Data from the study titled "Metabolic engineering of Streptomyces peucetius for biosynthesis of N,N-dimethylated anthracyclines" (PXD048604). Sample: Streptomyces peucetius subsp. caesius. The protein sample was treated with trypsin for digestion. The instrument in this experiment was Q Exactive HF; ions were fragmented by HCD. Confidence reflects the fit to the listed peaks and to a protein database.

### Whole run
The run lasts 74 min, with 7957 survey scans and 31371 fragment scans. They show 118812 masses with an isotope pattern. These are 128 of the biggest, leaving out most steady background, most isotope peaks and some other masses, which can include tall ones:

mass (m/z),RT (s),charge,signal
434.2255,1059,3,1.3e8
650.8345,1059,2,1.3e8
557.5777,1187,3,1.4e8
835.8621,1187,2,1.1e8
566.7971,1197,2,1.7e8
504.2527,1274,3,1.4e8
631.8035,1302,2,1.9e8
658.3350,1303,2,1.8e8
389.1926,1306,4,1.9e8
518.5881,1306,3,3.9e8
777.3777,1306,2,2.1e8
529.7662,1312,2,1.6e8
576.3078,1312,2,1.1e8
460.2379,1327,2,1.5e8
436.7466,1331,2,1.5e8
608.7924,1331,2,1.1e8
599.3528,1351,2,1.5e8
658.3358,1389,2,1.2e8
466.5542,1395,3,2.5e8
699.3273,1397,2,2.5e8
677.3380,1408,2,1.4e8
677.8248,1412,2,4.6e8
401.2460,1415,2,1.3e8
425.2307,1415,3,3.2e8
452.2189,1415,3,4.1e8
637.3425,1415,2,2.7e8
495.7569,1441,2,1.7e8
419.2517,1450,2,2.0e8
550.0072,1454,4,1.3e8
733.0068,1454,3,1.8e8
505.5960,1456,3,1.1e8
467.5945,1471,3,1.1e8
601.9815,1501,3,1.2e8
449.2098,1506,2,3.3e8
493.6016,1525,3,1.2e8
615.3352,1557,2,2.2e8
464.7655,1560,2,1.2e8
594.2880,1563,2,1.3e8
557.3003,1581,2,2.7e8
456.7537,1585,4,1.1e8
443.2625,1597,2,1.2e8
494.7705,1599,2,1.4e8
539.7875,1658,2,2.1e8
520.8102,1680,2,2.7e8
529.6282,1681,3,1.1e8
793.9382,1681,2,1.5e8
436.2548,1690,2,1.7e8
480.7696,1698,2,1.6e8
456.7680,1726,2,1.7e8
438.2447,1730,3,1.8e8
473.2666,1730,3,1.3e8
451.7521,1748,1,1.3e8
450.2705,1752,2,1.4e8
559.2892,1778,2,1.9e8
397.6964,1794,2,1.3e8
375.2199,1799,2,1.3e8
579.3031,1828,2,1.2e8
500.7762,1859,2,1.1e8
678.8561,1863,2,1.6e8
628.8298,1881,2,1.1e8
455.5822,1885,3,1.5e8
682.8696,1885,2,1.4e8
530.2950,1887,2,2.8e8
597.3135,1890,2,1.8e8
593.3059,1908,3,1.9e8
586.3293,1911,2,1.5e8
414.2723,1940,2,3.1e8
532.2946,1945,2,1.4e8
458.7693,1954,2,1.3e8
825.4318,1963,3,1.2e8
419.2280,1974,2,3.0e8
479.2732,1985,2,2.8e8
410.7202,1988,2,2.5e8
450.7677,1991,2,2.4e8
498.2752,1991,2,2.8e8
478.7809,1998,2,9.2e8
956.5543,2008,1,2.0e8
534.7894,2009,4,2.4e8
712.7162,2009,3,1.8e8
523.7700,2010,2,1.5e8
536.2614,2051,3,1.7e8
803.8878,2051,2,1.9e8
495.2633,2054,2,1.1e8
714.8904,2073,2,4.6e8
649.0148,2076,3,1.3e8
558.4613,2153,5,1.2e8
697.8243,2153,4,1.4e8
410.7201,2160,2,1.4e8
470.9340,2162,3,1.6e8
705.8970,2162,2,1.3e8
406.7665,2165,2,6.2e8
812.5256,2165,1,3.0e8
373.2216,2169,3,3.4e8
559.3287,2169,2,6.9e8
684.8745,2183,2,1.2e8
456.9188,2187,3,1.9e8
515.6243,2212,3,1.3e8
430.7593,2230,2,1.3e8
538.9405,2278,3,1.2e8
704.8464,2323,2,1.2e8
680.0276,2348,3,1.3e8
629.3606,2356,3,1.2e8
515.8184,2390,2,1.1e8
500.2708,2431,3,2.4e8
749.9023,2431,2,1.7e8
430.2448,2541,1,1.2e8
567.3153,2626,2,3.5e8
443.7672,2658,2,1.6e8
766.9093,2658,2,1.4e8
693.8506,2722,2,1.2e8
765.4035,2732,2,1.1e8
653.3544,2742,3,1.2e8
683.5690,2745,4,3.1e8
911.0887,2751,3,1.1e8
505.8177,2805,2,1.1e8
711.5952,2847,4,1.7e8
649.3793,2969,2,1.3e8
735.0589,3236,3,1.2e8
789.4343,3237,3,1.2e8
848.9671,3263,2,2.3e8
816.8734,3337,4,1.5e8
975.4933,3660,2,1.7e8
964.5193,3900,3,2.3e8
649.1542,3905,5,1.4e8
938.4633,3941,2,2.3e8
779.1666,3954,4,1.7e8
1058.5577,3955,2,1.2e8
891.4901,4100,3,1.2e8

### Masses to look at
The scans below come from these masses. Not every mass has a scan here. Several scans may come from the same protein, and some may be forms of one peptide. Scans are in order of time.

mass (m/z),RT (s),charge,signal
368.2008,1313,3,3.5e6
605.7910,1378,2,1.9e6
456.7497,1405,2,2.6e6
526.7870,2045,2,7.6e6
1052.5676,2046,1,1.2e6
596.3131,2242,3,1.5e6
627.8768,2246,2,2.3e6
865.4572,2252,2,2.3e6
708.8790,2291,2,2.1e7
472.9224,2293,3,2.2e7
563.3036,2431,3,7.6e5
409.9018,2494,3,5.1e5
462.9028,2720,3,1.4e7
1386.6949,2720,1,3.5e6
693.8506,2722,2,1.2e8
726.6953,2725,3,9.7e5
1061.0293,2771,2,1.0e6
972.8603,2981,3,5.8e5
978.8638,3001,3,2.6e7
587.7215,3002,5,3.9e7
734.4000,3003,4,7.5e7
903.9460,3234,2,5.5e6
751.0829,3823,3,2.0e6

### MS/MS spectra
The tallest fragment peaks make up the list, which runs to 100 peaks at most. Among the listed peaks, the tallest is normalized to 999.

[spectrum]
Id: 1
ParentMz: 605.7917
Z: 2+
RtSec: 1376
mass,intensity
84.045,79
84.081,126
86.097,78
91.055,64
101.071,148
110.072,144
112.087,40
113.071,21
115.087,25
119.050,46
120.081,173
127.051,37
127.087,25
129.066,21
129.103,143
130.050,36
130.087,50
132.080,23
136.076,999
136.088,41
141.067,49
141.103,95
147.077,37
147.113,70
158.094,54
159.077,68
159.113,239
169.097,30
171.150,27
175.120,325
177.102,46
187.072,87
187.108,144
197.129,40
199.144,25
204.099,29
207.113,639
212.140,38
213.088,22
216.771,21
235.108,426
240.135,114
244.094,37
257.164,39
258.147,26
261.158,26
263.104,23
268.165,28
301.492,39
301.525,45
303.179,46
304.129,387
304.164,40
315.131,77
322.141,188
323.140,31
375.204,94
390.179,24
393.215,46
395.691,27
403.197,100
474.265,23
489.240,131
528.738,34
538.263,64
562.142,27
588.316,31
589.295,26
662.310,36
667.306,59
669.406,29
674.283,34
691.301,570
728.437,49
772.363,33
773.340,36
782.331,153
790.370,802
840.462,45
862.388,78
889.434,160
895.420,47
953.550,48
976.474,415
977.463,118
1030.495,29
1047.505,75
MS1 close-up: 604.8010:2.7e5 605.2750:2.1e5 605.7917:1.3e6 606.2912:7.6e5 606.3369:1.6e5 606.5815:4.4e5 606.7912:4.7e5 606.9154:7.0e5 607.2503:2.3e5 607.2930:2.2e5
Candidate: YASVVSDREGQ, probability 99%
Peak labels: immonium E-H2O (84.045) | immonium Q (101.071) | immonium R-NH3 (112.087) | y1-H2O (129.066) | y1-NH3 (130.050) | immonium Y (136.076) | int. AS-H2O (141.067) | y1 (147.077) | int. AS (159.077) | int. SV-CO (159.113) | int. SV-H2O (169.097) | int. VV-CO (171.150) | y2-NH3 (187.072) | int. SV (187.108) | int. VV (199.144) | y2 (204.099) | a2 (207.113) | b2 (235.108) | int. ASV-H2O (240.135) | int. ASV (258.147) | b3-H2O (304.129) | y3-H2O (315.131) | b3 (322.141) | y7++ (395.691) | b4-H2O (403.197) | y4 (489.240) | b6-H2O (589.295) | y6-NH3 (674.283) | y6 (691.301) | y7-H2O (772.363) | y7-NH3 (773.340) | y7 (790.370) | y8 (889.434) | y9 (976.474) | y10-NH3 (1030.495) | y10 (1047.505)

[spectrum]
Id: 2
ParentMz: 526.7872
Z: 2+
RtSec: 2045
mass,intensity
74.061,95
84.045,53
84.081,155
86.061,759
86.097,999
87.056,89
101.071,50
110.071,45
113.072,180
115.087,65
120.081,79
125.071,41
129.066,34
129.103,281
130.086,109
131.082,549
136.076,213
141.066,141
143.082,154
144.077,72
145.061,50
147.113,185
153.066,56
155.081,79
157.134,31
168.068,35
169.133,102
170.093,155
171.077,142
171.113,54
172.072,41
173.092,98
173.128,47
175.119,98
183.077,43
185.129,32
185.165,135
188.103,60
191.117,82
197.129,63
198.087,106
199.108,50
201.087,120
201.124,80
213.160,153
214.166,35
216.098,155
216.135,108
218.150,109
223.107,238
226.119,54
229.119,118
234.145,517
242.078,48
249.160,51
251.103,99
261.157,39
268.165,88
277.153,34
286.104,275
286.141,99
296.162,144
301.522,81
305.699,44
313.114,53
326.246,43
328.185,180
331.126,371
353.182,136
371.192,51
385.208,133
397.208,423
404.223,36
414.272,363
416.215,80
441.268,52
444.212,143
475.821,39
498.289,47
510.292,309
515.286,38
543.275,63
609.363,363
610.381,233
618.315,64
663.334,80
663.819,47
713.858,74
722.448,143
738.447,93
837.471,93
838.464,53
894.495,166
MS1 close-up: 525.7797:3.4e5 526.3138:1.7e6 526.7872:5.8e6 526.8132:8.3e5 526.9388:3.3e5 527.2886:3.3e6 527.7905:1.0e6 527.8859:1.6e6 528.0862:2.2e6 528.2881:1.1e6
Candidate: [Carbamidomethyl]-TGDIVLYSK, probability 90%
Peak labels: immonium T (74.061) | immonium K-NH3 (84.081) | immonium L/I (86.097) | y1-H2O (129.103) | y1-NH3 (130.086) | a1 (131.082) | immonium Y (136.076) | y1 (147.113) | int. IV-CO (185.165) | a2 (188.103) | b2-H2O (198.087) | int. DI-CO (201.124) | int. IV (213.160) | b2 (216.098) | y2-H2O (216.135) | int. YS-CO (223.107) | int. DI (229.119) | y2 (234.145) | int. LY-CO (249.160) | int. YS (251.103) | int. LY (277.153) | int. GDI (286.141) | b3-H2O (313.114) | int. IVL (326.246) | int. DIV (328.185) | b3 (331.126) | int. GDIV (385.208) | y3 (397.208) | a4 (416.215) | b4 (444.212) | y4 (510.292) | a5 (515.286) | b5 (543.275) | y5 (609.363) | y6 (722.448) | y7 (837.471) | y8 (894.495)

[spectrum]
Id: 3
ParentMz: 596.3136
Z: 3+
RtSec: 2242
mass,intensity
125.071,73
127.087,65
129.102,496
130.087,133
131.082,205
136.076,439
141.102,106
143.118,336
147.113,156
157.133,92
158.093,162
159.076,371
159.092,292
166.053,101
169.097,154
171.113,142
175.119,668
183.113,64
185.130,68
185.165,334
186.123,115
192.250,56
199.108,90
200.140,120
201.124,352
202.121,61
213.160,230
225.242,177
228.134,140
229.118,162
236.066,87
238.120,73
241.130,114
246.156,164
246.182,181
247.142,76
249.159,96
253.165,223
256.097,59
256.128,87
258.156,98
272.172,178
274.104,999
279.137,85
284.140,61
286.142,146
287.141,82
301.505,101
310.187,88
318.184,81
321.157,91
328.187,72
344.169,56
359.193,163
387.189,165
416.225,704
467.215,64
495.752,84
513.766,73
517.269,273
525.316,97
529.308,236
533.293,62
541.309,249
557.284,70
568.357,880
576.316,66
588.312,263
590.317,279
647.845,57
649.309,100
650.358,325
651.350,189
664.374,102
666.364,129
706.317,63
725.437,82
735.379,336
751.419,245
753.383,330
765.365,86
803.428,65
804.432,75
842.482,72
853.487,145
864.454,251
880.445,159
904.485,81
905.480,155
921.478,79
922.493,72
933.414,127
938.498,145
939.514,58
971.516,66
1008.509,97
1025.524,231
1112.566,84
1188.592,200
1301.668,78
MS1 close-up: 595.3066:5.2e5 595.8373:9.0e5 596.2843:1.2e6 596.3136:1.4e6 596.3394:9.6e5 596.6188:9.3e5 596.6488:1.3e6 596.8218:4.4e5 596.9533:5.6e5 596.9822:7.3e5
Candidate: TGDIVLYSK[Carbamidomethyl]YGGTEVK, probability 75% / other, probability 25%
Peak labels: y1-H2O (129.102) | y1-NH3 (130.087) | a2 (131.082) | immonium Y (136.076) | y1 (147.113) | b2 (159.076) | y2 (246.182) | b3-H2O (256.097) | b3 (274.104) | int. GDI (286.142) | int. DIV (328.187) | a4 (359.193) | b4 (387.189) | y5 (533.293) | y6 (590.317) | y11++ (651.350) | y7-H2O (735.379) | y7 (753.383) | y8-NH3 (921.478) | y8 (938.498) | y9-NH3 (1008.509) | y9 (1025.524) | y10 (1188.592) | y11 (1301.668)

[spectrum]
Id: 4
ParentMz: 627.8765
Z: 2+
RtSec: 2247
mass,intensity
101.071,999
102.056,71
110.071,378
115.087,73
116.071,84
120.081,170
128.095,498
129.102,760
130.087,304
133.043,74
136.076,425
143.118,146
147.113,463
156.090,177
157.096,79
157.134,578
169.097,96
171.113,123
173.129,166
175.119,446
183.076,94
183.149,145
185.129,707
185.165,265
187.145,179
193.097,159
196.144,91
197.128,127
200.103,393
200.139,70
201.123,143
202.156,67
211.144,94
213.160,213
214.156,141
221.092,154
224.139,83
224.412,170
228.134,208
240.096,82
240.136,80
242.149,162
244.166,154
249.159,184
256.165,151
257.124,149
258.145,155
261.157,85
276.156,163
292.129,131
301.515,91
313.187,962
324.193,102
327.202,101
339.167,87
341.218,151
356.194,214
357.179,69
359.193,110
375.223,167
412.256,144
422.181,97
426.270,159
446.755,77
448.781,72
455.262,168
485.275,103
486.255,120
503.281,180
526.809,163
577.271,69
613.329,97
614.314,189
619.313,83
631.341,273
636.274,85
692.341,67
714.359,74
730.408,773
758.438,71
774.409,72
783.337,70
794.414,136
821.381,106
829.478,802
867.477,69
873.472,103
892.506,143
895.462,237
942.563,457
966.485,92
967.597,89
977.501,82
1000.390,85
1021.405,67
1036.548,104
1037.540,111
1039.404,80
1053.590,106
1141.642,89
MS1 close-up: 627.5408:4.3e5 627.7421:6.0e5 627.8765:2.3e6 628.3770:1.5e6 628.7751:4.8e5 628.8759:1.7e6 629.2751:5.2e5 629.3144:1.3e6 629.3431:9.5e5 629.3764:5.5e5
Candidate: IAQLVVQQVEK, probability 99%
Peak labels: immonium Q (101.071) | immonium E (102.056) | y1-H2O (129.102) | y1-NH3 (130.087) | y1 (147.113) | a2 (157.134) | b2 (185.129) | y2-H2O (258.145) | y2 (276.156) | b3 (313.187) | int. VVQ (327.202) | int. QVE-H2O (339.167) | int. QLV (341.218) | int. VQQ (356.194) | int. QVE (357.179) | y3 (375.223) | int. AQLV (412.256) | b4 (426.270) | int. VVQQ (455.262) | y4-H2O (485.275) | y4-NH3 (486.255) | y4 (503.281) | y9-H2O++ (526.809) | y5-H2O (613.329) | y5-NH3 (614.314) | y5 (631.341) | y6 (730.408) | y7 (829.478) | y8 (942.563) | y9-NH3 (1053.590)

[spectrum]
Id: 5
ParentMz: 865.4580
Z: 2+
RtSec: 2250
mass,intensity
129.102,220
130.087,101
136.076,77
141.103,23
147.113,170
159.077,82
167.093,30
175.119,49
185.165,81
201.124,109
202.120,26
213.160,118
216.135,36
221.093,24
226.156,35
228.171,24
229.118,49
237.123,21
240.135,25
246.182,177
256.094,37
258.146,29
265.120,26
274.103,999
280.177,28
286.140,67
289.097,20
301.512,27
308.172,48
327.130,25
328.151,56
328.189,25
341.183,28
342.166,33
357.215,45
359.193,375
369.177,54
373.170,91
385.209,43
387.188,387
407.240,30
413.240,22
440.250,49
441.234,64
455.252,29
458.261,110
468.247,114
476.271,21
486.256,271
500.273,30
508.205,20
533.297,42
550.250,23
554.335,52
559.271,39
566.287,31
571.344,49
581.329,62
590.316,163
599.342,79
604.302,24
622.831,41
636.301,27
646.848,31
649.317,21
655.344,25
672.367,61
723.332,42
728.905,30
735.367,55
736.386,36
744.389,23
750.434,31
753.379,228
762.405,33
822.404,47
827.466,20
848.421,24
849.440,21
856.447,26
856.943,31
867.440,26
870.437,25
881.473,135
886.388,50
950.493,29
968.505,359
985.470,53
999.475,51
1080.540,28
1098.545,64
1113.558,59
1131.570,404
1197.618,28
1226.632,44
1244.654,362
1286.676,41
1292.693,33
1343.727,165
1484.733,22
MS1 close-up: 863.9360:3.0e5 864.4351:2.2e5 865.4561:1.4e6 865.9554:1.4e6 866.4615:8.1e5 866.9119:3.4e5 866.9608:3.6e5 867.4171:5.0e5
Candidate: TGDIVLYSKYGGTEVK, probability 99%
Peak labels: y1-H2O (129.102) | y1-NH3 (130.087) | immonium Y (136.076) | y1 (147.113) | b2 (159.077) | int. IV-CO (185.165) | int. DI-CO (201.124) | int. IV (213.160) | int. SK (216.135) | int. YG (221.093) | y2-H2O (228.171) | int. DI (229.118) | y2 (246.182) | b3-H2O (256.094) | b3 (274.103) | int. GDI (286.140) | int. DIV (328.189) | y3-H2O (357.215) | a4 (359.193) | b4-H2O (369.177) | int. GDIV (385.209) | b4 (387.188) | y4-H2O (458.261) | b5-H2O (468.247) | y4 (476.271) | b5 (486.256) | y5 (533.297) | y10++ (566.287) | a6 (571.344) | b6-H2O (581.329) | y6 (590.316) | b6 (599.342) | y11++ (622.831) | y12++ (672.367) | y13++ (728.905) | y7-H2O (735.367) | b7-H2O (744.389) | y7 (753.379) | b7 (762.405) | b8 (849.440) | precursor-H2O++ (856.447) | precursor-NH3++ (856.943) | y8 (881.473) | y9-H2O (950.493) | y9 (968.505) | y10-H2O (1113.558) | y10 (1131.570) | b11 (1197.618) | y11 (1244.654) | y12 (1343.727) | b14 (1484.733)

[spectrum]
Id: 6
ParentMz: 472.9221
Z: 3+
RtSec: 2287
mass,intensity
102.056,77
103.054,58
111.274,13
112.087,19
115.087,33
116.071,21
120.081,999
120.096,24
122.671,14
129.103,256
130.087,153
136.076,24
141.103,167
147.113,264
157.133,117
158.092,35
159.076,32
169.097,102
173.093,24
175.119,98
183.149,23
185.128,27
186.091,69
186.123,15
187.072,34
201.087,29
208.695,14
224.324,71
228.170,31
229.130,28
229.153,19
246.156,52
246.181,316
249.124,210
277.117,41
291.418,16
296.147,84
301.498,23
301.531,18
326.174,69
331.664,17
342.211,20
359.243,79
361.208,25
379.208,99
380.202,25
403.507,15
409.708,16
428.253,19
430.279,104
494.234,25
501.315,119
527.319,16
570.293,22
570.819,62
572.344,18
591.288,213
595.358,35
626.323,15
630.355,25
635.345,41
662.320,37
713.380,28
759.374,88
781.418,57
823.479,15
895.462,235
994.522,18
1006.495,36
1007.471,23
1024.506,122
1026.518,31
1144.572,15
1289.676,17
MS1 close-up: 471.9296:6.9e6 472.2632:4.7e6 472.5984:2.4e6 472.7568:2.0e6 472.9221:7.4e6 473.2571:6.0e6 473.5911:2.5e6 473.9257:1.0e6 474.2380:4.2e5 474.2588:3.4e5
Candidate: FENGERLPLDVK, probability 90%
Peak labels: immonium E (102.056) | immonium R-NH3 (112.087) | immonium F (120.081) | y1-H2O (129.103) | y1-NH3 (130.087) | y1 (147.113) | y2-H2O (228.170) | y2-NH3 (229.153) | y2 (246.181) | a2 (249.124) | b2 (277.117) | int. PLD (326.174) | y3 (361.208) | y10++ (570.819) | y11++ (635.345)

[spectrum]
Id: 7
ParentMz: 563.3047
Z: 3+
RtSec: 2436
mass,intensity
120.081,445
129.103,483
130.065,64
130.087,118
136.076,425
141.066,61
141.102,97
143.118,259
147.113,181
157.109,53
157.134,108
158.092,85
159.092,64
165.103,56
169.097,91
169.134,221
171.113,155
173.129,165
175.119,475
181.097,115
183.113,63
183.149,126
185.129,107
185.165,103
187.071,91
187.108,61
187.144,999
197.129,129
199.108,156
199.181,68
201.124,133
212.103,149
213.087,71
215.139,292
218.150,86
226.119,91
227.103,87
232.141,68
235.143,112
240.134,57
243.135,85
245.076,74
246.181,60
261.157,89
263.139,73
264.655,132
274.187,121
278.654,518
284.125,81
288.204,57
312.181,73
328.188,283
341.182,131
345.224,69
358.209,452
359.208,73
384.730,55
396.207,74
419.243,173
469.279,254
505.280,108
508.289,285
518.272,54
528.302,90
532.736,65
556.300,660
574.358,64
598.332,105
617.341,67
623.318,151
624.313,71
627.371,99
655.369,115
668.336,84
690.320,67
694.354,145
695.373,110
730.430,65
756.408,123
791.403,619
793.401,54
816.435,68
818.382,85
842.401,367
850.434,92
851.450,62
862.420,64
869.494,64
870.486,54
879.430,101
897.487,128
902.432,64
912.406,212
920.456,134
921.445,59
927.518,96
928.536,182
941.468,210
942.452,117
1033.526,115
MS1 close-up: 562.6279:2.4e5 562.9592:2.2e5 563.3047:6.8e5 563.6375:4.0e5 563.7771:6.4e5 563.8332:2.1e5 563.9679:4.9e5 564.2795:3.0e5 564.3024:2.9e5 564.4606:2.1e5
Candidate: RYVHVLEPADYLGR, probability 99%
Peak labels: immonium Y (136.076) | y1-H2O (157.109) | y1-NH3 (158.092) | y1 (175.119) | y2 (232.141) | b4++ (278.654) | int. PAD (284.125) | b5++ (328.188) | y3 (345.224) | b6++ (384.730) | y7++ (396.207) | b3 (419.243) | y4 (508.289) | a4 (528.302) | b4 (556.300) | y5 (623.318) | a5 (627.371) | b5 (655.369) | y6 (694.354) | y7 (791.403) | b7 (897.487) | y8-H2O (902.432) | y8 (920.456) | y9 (1033.526)

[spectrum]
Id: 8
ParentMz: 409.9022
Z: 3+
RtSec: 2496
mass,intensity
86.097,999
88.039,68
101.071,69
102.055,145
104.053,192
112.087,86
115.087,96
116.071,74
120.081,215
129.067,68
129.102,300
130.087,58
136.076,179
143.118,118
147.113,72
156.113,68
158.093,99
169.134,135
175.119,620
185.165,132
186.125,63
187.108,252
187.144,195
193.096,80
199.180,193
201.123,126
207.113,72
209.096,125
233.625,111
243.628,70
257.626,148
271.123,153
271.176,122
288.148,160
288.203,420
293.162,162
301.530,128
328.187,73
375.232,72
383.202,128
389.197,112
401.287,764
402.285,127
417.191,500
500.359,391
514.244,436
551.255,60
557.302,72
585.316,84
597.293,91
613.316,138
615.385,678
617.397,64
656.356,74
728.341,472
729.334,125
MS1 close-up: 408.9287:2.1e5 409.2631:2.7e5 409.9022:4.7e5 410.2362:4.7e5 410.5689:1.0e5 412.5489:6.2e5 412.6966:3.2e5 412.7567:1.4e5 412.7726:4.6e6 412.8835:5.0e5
Candidate: MREPVDVLIR, probability 99%
Peak labels: immonium L/I (86.097) | immonium D (88.039) | immonium E (102.055) | immonium M (104.053) | immonium R-NH3 (112.087) | y1-NH3 (158.093) | y1 (175.119) | b3++ (209.096) | b4++ (257.626) | b2-NH3 (271.123) | y2-NH3 (271.176) | b2 (288.148) | y2 (288.203) | int. DVL (328.187) | int. REP (383.202) | a3 (389.197) | y3 (401.287) | b3 (417.191) | y4 (500.359) | b4 (514.244) | a5 (585.316) | b5 (613.316) | y5 (615.385) | b6 (728.341)

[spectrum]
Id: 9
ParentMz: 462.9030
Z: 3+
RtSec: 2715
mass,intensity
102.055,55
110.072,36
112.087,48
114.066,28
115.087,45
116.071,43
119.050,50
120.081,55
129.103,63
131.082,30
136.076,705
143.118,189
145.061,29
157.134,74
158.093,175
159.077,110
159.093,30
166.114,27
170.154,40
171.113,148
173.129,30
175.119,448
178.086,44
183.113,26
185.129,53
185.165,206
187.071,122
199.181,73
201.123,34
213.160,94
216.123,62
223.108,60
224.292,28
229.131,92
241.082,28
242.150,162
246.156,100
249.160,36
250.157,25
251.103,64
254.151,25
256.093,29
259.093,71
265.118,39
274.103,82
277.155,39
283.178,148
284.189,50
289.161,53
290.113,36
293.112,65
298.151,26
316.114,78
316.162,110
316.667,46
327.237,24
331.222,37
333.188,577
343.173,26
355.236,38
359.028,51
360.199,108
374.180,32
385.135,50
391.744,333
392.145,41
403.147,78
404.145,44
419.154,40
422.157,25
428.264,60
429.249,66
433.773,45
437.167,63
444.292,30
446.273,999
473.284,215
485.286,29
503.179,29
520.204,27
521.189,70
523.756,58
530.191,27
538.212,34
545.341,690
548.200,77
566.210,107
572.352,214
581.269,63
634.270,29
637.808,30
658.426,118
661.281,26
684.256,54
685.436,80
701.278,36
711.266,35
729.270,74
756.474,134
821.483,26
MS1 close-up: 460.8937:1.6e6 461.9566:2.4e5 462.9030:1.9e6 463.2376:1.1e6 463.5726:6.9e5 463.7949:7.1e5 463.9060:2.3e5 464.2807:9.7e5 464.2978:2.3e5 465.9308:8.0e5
Candidate: YSGEEYLVLSAR, probability 99%
Peak labels: immonium E (102.055) | immonium R-NH3 (112.087) | int. SA-CO (131.082) | immonium Y (136.076) | int. SG (145.061) | y1-NH3 (158.093) | int. SA (159.077) | int. LS-CO (173.129) | y1 (175.119) | int. LS-H2O (183.113) | int. LV-CO (185.165) | int. GE (187.071) | int. LS (201.123) | int. LV (213.160) | a2 (223.108) | y2-NH3 (229.131) | int. EE-H2O (241.082) | y2 (246.156) | int. YL-CO (249.160) | b2 (251.103) | int. SGE-H2O (256.093) | int. EE (259.093) | int. EY-CO (265.118) | int. SGE (274.103) | int. YL (277.155) | b3-H2O (290.113) | int. EY (293.112) | int. GEE (316.114) | y3-NH3 (316.162) | y3 (333.188) | int. SGEE (403.147) | int. EEY-H2O (404.145) | b4-H2O (419.154) | int. EEY (422.157) | y4-H2O (428.264) | y4-NH3 (429.249) | b4 (437.167) | y4 (446.273) | a5 (538.212) | y5 (545.341) | b5-H2O (548.200) | b5 (566.210) | y6 (658.426) | a6 (701.278) | b6-H2O (711.266) | b6 (729.270) | y7 (821.483)

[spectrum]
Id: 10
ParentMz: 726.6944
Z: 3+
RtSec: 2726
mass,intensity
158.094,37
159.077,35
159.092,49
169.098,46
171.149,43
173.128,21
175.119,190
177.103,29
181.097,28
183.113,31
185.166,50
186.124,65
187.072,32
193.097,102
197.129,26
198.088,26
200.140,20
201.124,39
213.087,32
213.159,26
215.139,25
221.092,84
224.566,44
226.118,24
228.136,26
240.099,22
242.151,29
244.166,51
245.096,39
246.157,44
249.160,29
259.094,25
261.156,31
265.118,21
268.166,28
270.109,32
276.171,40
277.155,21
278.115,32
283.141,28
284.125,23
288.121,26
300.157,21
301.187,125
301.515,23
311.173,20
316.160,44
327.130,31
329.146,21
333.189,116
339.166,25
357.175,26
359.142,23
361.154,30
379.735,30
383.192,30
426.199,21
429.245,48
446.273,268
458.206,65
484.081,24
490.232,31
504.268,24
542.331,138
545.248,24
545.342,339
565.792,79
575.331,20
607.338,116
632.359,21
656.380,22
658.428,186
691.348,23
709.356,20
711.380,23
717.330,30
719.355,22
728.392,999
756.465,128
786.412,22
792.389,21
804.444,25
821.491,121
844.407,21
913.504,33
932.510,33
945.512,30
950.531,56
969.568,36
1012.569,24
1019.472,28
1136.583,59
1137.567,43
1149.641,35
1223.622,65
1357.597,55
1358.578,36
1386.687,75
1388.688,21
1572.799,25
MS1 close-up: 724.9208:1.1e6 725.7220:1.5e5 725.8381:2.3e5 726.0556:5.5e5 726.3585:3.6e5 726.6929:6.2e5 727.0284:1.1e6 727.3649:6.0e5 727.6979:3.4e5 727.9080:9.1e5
Against scan 9, the neutral mass is about 791.37 Da heavier. Recurring here: that scan's y1, y2, y3, y4, y5, y6 and y7. Moved by the same mass: scan 9's b5 to 1357.597 (b12 here).
Candidate: YGGTEVK[Carbamidomethyl]YSGEEYLVLSAR, probability 70% / other, probability 30%
Peak labels: y1-NH3 (158.094) | y1 (175.119) | a2 (193.097) | b2 (221.092) | y2 (246.157) | int. GTE-H2O (270.109) | b3 (278.115) | int. GTE (288.121) | y3-NH3 (316.160) | y3 (333.189) | b4-H2O (361.154) | y4-NH3 (429.245) | y4 (446.273) | y5 (545.342) | y6 (658.428) | y13++ (786.412) | b7 (792.389) | y7 (821.491) | y8-H2O (932.510) | y8 (950.531) | y10 (1136.583) | y11 (1223.622) | b12 (1357.597) | y12 (1386.687)

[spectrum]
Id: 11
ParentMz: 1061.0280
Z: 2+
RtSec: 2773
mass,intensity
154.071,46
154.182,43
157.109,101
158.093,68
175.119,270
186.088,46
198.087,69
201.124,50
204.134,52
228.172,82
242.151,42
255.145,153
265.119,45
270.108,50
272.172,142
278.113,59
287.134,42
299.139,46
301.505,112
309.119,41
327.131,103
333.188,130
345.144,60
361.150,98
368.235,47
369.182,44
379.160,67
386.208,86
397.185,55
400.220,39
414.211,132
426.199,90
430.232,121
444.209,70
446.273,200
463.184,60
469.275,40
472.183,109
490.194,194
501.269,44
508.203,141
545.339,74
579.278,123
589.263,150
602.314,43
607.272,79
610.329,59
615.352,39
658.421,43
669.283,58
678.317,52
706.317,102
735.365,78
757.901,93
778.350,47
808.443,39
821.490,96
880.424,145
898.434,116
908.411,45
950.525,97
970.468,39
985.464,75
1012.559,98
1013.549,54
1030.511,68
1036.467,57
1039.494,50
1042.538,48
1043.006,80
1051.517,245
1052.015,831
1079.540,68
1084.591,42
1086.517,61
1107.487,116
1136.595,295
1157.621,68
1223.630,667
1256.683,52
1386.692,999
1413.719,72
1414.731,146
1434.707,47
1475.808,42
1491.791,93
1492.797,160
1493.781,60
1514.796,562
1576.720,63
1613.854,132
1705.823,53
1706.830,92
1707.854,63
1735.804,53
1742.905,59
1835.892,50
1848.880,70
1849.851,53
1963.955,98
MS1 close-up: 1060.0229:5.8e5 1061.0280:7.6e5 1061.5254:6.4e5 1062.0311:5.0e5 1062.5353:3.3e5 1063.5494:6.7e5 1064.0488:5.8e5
Compared with scan 9, this peptide measures about 734.35 Da heavier. Recurring here: that scan's y1, y3, y4, y5, y6 and y7. Moved by the same mass: that scan's b2 to 985.464 (b9 here).
Candidate: YGGTEVKYSGEEYLVLSAR, probability 99%
Peak labels: y1-H2O (157.109) | y1-NH3 (158.093) | y1 (175.119) | int. LS (201.124) | int. VK (228.172) | b3 (278.113) | y3 (333.188) | b4-H2O (361.150) | b4 (379.160) | y4 (446.273) | b5-H2O (490.194) | b5 (508.203) | y5 (545.339) | a6 (579.278) | b6-H2O (589.263) | b6 (607.272) | y6 (658.421) | b7 (735.365) | y13++ (757.901) | y7 (821.490) | b8-H2O (880.424) | b8 (898.434) | y8 (950.525) | b9 (985.464) | precursor-H2O++ (1052.015) | y10 (1136.595) | y11 (1223.630) | y12 (1386.692) | y13 (1514.796) | b14 (1576.720) | y14 (1613.854) | y15 (1742.905)

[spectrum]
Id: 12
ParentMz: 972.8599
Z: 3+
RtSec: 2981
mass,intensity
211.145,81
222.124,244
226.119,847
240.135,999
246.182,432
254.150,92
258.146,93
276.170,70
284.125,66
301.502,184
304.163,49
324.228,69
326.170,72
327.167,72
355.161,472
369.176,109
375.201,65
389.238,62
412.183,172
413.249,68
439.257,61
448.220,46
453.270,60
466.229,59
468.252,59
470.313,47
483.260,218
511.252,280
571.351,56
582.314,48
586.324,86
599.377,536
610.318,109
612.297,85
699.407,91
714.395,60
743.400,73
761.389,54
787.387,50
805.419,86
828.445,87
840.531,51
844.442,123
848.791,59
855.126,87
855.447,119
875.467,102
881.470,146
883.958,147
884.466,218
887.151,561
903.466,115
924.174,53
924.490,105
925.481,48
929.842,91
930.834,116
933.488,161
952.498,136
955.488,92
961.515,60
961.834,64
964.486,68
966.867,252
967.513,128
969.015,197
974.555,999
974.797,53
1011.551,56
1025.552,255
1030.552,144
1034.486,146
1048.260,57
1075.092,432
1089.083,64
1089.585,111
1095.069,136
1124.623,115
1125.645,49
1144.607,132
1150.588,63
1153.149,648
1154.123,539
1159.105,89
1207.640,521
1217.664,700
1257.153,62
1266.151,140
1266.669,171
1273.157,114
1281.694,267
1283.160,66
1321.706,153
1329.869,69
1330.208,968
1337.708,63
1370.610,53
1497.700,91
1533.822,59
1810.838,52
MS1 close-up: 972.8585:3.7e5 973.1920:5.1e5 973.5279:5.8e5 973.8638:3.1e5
Candidate: EKPQEGVVLAVGPGRFEN[Ammonia-loss]GERLPLDVK, probability 65% / other, probability 35%
Peak labels: b2-H2O (240.135) | y2 (246.182) | int. VGP (254.150) | b2 (258.146) | int. LPL (324.228) | int. PLD (326.170) | int. PQE (355.161) | int. PQEG (412.183) | int. LPLD (439.257) | b4-NH3 (466.229) | b4 (483.260) | int. PQEGV (511.252) | y5 (571.351) | int. PQEGVV (610.318) | b5 (612.297) | y7 (840.531) | y15++ (855.447) | y16-NH3++ (875.467) | y16++ (883.958) | y16++ 13C (884.466) | y25+++ (887.151) | y17-H2O++ (924.490) | y26+++ (929.842) | y17++ (933.488) | precursor-H2O+++ (966.867) | y18++ (969.015) | y19++ (1025.552) | y20++ (1075.092) | y21++ (1124.623) | y22-NH3++ (1144.607) | y22++ (1153.149) | y23++ (1217.664) | y24-NH3++ (1273.157) | y24++ (1281.694) | y25-NH3++ (1321.706) | y25++ (1330.208)

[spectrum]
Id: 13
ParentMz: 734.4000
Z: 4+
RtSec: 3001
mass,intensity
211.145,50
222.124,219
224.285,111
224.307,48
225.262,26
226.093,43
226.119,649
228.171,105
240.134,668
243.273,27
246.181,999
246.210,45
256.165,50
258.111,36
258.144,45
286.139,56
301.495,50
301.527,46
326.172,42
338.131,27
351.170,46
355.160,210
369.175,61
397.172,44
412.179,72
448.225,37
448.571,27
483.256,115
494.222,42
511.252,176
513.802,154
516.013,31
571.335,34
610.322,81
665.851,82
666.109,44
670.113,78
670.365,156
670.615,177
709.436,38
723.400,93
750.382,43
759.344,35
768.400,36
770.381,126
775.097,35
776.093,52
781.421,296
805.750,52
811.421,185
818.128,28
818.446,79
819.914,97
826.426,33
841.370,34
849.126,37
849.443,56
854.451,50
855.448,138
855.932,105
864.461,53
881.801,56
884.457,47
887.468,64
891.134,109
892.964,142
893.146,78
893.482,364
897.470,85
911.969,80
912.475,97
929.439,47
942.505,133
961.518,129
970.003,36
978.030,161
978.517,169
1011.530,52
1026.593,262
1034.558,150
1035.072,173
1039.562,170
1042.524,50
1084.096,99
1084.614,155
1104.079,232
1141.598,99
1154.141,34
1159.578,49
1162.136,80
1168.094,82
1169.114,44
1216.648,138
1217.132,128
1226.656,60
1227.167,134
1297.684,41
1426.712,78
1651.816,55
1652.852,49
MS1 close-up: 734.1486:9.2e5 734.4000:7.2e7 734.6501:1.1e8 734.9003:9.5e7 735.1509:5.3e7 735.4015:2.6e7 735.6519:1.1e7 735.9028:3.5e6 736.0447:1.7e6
Candidate: EKPQEGVVLAVGPGRFEN[Deamidated]GERLPLDVK, probability 98%
Peak labels: y2-H2O (228.171) | b2-H2O (240.134) | y2 (246.181) | int. GVV (256.165) | b2 (258.144) | int. EGV (286.139) | int. PLD (326.172) | int. PQE (355.160) | int. PQEG (412.179) | b4 (483.256) | int. PQEGV (511.252) | y9++ (513.802) | y5 (571.335) | int. PQEGVV (610.322) | y25++++ (670.113) | y25++++ 13C (670.365) | y25++++ 13C2 (670.615) | b7-H2O (750.382) | b7 (768.400) | y22+++ (775.097) | y23+++ (818.128) | b8-H2O (849.443) | y15-H2O++ (855.448) | y15-NH3++ (855.932) | y15++ (864.461) | y16-NH3++ (884.457) | y16++ (892.964) | y25+++ (893.146) | b17++ (897.470) | y17++ (942.505) | y18++ (978.030) | y9 (1026.593) | y19++ (1034.558) | y20++ (1084.096) | y22++ (1162.136) | y23++ (1226.656) | y23++ 13C (1227.167)

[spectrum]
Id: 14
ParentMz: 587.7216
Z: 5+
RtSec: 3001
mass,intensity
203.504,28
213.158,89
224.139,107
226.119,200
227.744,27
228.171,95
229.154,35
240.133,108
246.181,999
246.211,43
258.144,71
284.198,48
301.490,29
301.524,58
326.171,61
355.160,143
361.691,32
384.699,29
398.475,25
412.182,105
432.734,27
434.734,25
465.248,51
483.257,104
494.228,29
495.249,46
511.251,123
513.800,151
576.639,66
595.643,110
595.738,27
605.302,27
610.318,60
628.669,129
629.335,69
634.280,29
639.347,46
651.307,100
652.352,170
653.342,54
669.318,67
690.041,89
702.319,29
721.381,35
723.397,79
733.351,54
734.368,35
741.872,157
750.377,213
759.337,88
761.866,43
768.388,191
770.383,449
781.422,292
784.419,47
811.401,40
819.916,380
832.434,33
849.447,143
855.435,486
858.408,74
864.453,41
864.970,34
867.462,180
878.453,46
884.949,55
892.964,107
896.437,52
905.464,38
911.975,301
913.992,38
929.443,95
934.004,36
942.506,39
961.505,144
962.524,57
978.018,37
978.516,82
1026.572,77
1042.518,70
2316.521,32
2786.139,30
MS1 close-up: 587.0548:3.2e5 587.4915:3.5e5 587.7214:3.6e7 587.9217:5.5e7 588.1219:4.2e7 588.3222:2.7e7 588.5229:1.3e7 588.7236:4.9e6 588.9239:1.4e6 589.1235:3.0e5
Same neutral mass as scan 13, in a different charge state and at about the same time. The peaks in common include that scan's b4, b7, y2, y9++, y15++, y16++, y17++ and y18++.
Candidate: EKPQEGVVLAVGPGRFEN[Deamidated]GERLPLDVK, probability 80% / other, probability 20%
Peak labels: y2-H2O (228.171) | y2-NH3 (229.154) | b2-H2O (240.133) | y2 (246.181) | b2 (258.144) | int. VLA (284.198) | int. PLD (326.171) | int. PQE (355.160) | b7++ (384.699) | int. PQEG (412.182) | b4-H2O (465.248) | b4 (483.257) | int. PQEGV (511.251) | y9++ (513.800) | y15+++ (576.639) | y16+++ (595.643) | int. PQEGVV (610.318) | y17+++ (628.669) | b6-H2O (651.307) | y18+++ (652.352) | b6 (669.318) | y19+++ (690.041) | int. PGRFEN[Deamidated] (702.319) | b7-H2O (750.377) | b7 (768.388) | b8-H2O (849.447) | y15++ (864.453) | b8 (867.462) | y16++ (892.964) | y17++ (942.506) | b9-H2O (962.524) | y18++ (978.018) | y18++ 13C (978.516)

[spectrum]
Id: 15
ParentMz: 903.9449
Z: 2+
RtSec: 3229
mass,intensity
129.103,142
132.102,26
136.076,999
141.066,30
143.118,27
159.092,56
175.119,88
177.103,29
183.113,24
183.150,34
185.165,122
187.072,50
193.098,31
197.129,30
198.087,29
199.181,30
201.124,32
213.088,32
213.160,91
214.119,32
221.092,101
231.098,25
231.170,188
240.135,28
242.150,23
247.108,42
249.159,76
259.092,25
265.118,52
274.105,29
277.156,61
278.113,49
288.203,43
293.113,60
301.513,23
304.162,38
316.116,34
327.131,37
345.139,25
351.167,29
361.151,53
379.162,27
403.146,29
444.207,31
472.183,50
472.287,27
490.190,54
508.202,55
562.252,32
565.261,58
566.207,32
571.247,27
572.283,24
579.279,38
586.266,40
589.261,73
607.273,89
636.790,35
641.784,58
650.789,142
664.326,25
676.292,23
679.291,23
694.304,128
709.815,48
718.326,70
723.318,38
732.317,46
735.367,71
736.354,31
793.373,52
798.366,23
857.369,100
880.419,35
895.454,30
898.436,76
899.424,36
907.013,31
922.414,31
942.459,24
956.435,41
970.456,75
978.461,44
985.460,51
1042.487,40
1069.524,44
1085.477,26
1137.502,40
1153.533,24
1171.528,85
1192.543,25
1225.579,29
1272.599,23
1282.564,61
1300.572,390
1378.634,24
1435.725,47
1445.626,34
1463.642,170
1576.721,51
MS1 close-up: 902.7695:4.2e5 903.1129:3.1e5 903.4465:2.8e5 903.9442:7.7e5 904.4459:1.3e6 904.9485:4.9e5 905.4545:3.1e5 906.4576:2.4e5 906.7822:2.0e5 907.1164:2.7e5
Relative to scan 11, the neutral mass is about 314.17 Da lighter. Shared peaks include scan 11's b3, b4, b5, b6, b7, b8, b9 and b14. Moved by the same mass: scan 11's y4 to 132.102 (y1 here), y5 to 231.170 (y2 here).
Candidate: YGGTEVKYSGEEYLVL, probability 99%
Peak labels: y1 (132.102) | immonium Y (136.076) | int. GE (187.072) | a2 (193.098) | int. TE-H2O (213.088) | y2-H2O (213.160) | b2 (221.092) | int. TE (231.098) | y2 (231.170) | int. YL-CO (249.159) | int. EE (259.092) | int. EY-CO (265.118) | int. SGE (274.105) | int. YL (277.156) | b3 (278.113) | int. EY (293.113) | int. GEE (316.116) | int. GGTE (345.139) | a4 (351.167) | b4-H2O (361.151) | b4 (379.162) | int. SGEE (403.146) | b5-H2O (490.190) | b5 (508.202) | a6 (579.279) | b11++ (586.266) | b6-H2O (589.261) | b6 (607.273) | b12-H2O++ (641.784) | b12++ (650.789) | b13-H2O++ (723.318) | b13++ (732.317) | b7 (735.367) | b8-H2O (880.419) | b8 (898.436) | b9 (985.460) | b10 (1042.487) | b11 (1171.528) | b12-H2O (1282.564) | b12 (1300.572) | b13-H2O (1445.626) | b13 (1463.642) | b14 (1576.721)

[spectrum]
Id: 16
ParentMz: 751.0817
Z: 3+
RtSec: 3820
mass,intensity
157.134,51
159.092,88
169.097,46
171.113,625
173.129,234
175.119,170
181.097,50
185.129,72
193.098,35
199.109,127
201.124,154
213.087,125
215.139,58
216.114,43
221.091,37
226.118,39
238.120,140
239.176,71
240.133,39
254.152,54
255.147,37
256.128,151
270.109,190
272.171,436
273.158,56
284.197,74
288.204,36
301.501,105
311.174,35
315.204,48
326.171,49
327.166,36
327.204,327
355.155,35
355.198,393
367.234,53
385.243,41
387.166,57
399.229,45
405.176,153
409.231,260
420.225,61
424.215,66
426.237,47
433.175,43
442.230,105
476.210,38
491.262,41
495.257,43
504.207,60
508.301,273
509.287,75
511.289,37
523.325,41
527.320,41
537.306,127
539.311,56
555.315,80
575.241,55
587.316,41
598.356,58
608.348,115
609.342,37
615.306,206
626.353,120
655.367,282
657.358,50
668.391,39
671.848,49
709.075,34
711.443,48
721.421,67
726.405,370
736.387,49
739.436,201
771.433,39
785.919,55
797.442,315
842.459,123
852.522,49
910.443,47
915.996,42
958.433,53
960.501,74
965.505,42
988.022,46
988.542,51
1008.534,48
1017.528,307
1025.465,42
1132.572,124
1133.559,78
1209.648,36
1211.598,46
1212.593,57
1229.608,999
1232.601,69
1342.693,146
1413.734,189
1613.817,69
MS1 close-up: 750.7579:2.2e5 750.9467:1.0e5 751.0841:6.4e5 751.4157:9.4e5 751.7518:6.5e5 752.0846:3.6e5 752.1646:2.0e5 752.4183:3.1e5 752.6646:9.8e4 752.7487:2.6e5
Candidate: AVLPTGVSIALPDGYAAFVHPR, probability 95%
Peak labels: int. IA-CO (157.134) | b2 (171.113) | int. SI-CO (173.129) | y1 (175.119) | int. PT-H2O (181.097) | int. IA (185.129) | int. GY-CO (193.098) | int. PT (199.109) | int. SI (201.124) | int. PD (213.087) | int. GY (221.091) | int. PTG-H2O (238.120) | y2-NH3 (255.147) | int. PTG (256.128) | int. PDG (270.109) | y2 (272.171) | b3 (284.197) | int. LPD (326.171) | int. PTGV (355.198) | int. SIAL (385.243) | y7++ (399.229) | y3 (409.231) | int. PDGY (433.175) | int. PTGVS (442.230) | int. PDGYA (504.207) | y4 (508.301) | int. PTGVSI (555.315) | y11++ (615.306) | y5 (655.367) | y12++ (671.848) | y6 (726.405) | y7 (797.442) | y8 (960.501) | y9 (1017.528) | y11-H2O (1211.598) | y11-NH3 (1212.593) | y11 (1229.608) | y12 (1342.693) | y13 (1413.734)

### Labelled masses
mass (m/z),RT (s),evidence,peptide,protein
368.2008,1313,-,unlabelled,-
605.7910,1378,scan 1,YASVVSDREGQ,dut
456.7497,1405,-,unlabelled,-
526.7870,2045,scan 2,[Carbamidomethyl]-TGDIVLYSK,groES
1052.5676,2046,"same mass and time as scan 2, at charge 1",[Carbamidomethyl]-TGDIVLYSK,groES
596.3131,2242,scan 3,TGDIVLYSK[Carbamidomethyl]YGGTEVK (uncertain),"groES, if the peptide is right"
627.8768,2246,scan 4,IAQLVVQQVEK,dut
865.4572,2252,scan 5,TGDIVLYSKYGGTEVK,groES
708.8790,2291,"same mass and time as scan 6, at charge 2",FENGERLPLDVK,groES
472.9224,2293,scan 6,FENGERLPLDVK,groES
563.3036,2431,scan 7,RYVHVLEPADYLGR,-
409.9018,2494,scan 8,MREPVDVLIR,dut
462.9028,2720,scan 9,YSGEEYLVLSAR,groES
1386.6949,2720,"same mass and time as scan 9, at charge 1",YSGEEYLVLSAR,groES
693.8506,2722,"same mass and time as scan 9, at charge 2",YSGEEYLVLSAR,groES
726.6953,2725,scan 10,YGGTEVK[Carbamidomethyl]YSGEEYLVLSAR (uncertain),"groES, if the peptide is right"
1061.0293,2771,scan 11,YGGTEVKYSGEEYLVLSAR,groES
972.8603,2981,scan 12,EKPQEGVVLAVGPGRFEN[Ammonia-loss]GERLPLDVK (uncertain),"groES, if the peptide is right"
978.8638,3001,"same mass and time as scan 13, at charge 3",EKPQEGVVLAVGPGRFEN[Deamidated]GERLPLDVK,groES
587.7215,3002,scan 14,EKPQEGVVLAVGPGRFEN[Deamidated]GERLPLDVK (uncertain),"groES, if the peptide is right"
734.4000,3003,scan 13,EKPQEGVVLAVGPGRFEN[Deamidated]GERLPLDVK,groES
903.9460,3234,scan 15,YGGTEVKYSGEEYLVL,groES
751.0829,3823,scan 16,AVLPTGVSIALPDGYAAFVHPR,dut

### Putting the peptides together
- Scans 1, 4, 8 and 16: 4 peptides of Deoxyuridine 5'-triphosphate nucleotidohydrolase (dut, A0ABY6IDJ1). These scans cover residues 1-10, 45-66, 113-123 and 160-170 of its 170 residues.
- Scans 2, 5, 6, 9, 11, 13 and 15: 7 peptides of Co-chaperonin GroES (groES, A0ABY6IA13). These scans cover residues 40-94 of its 102 residues. Scans 3, 10, 12 and 14 may belong here too.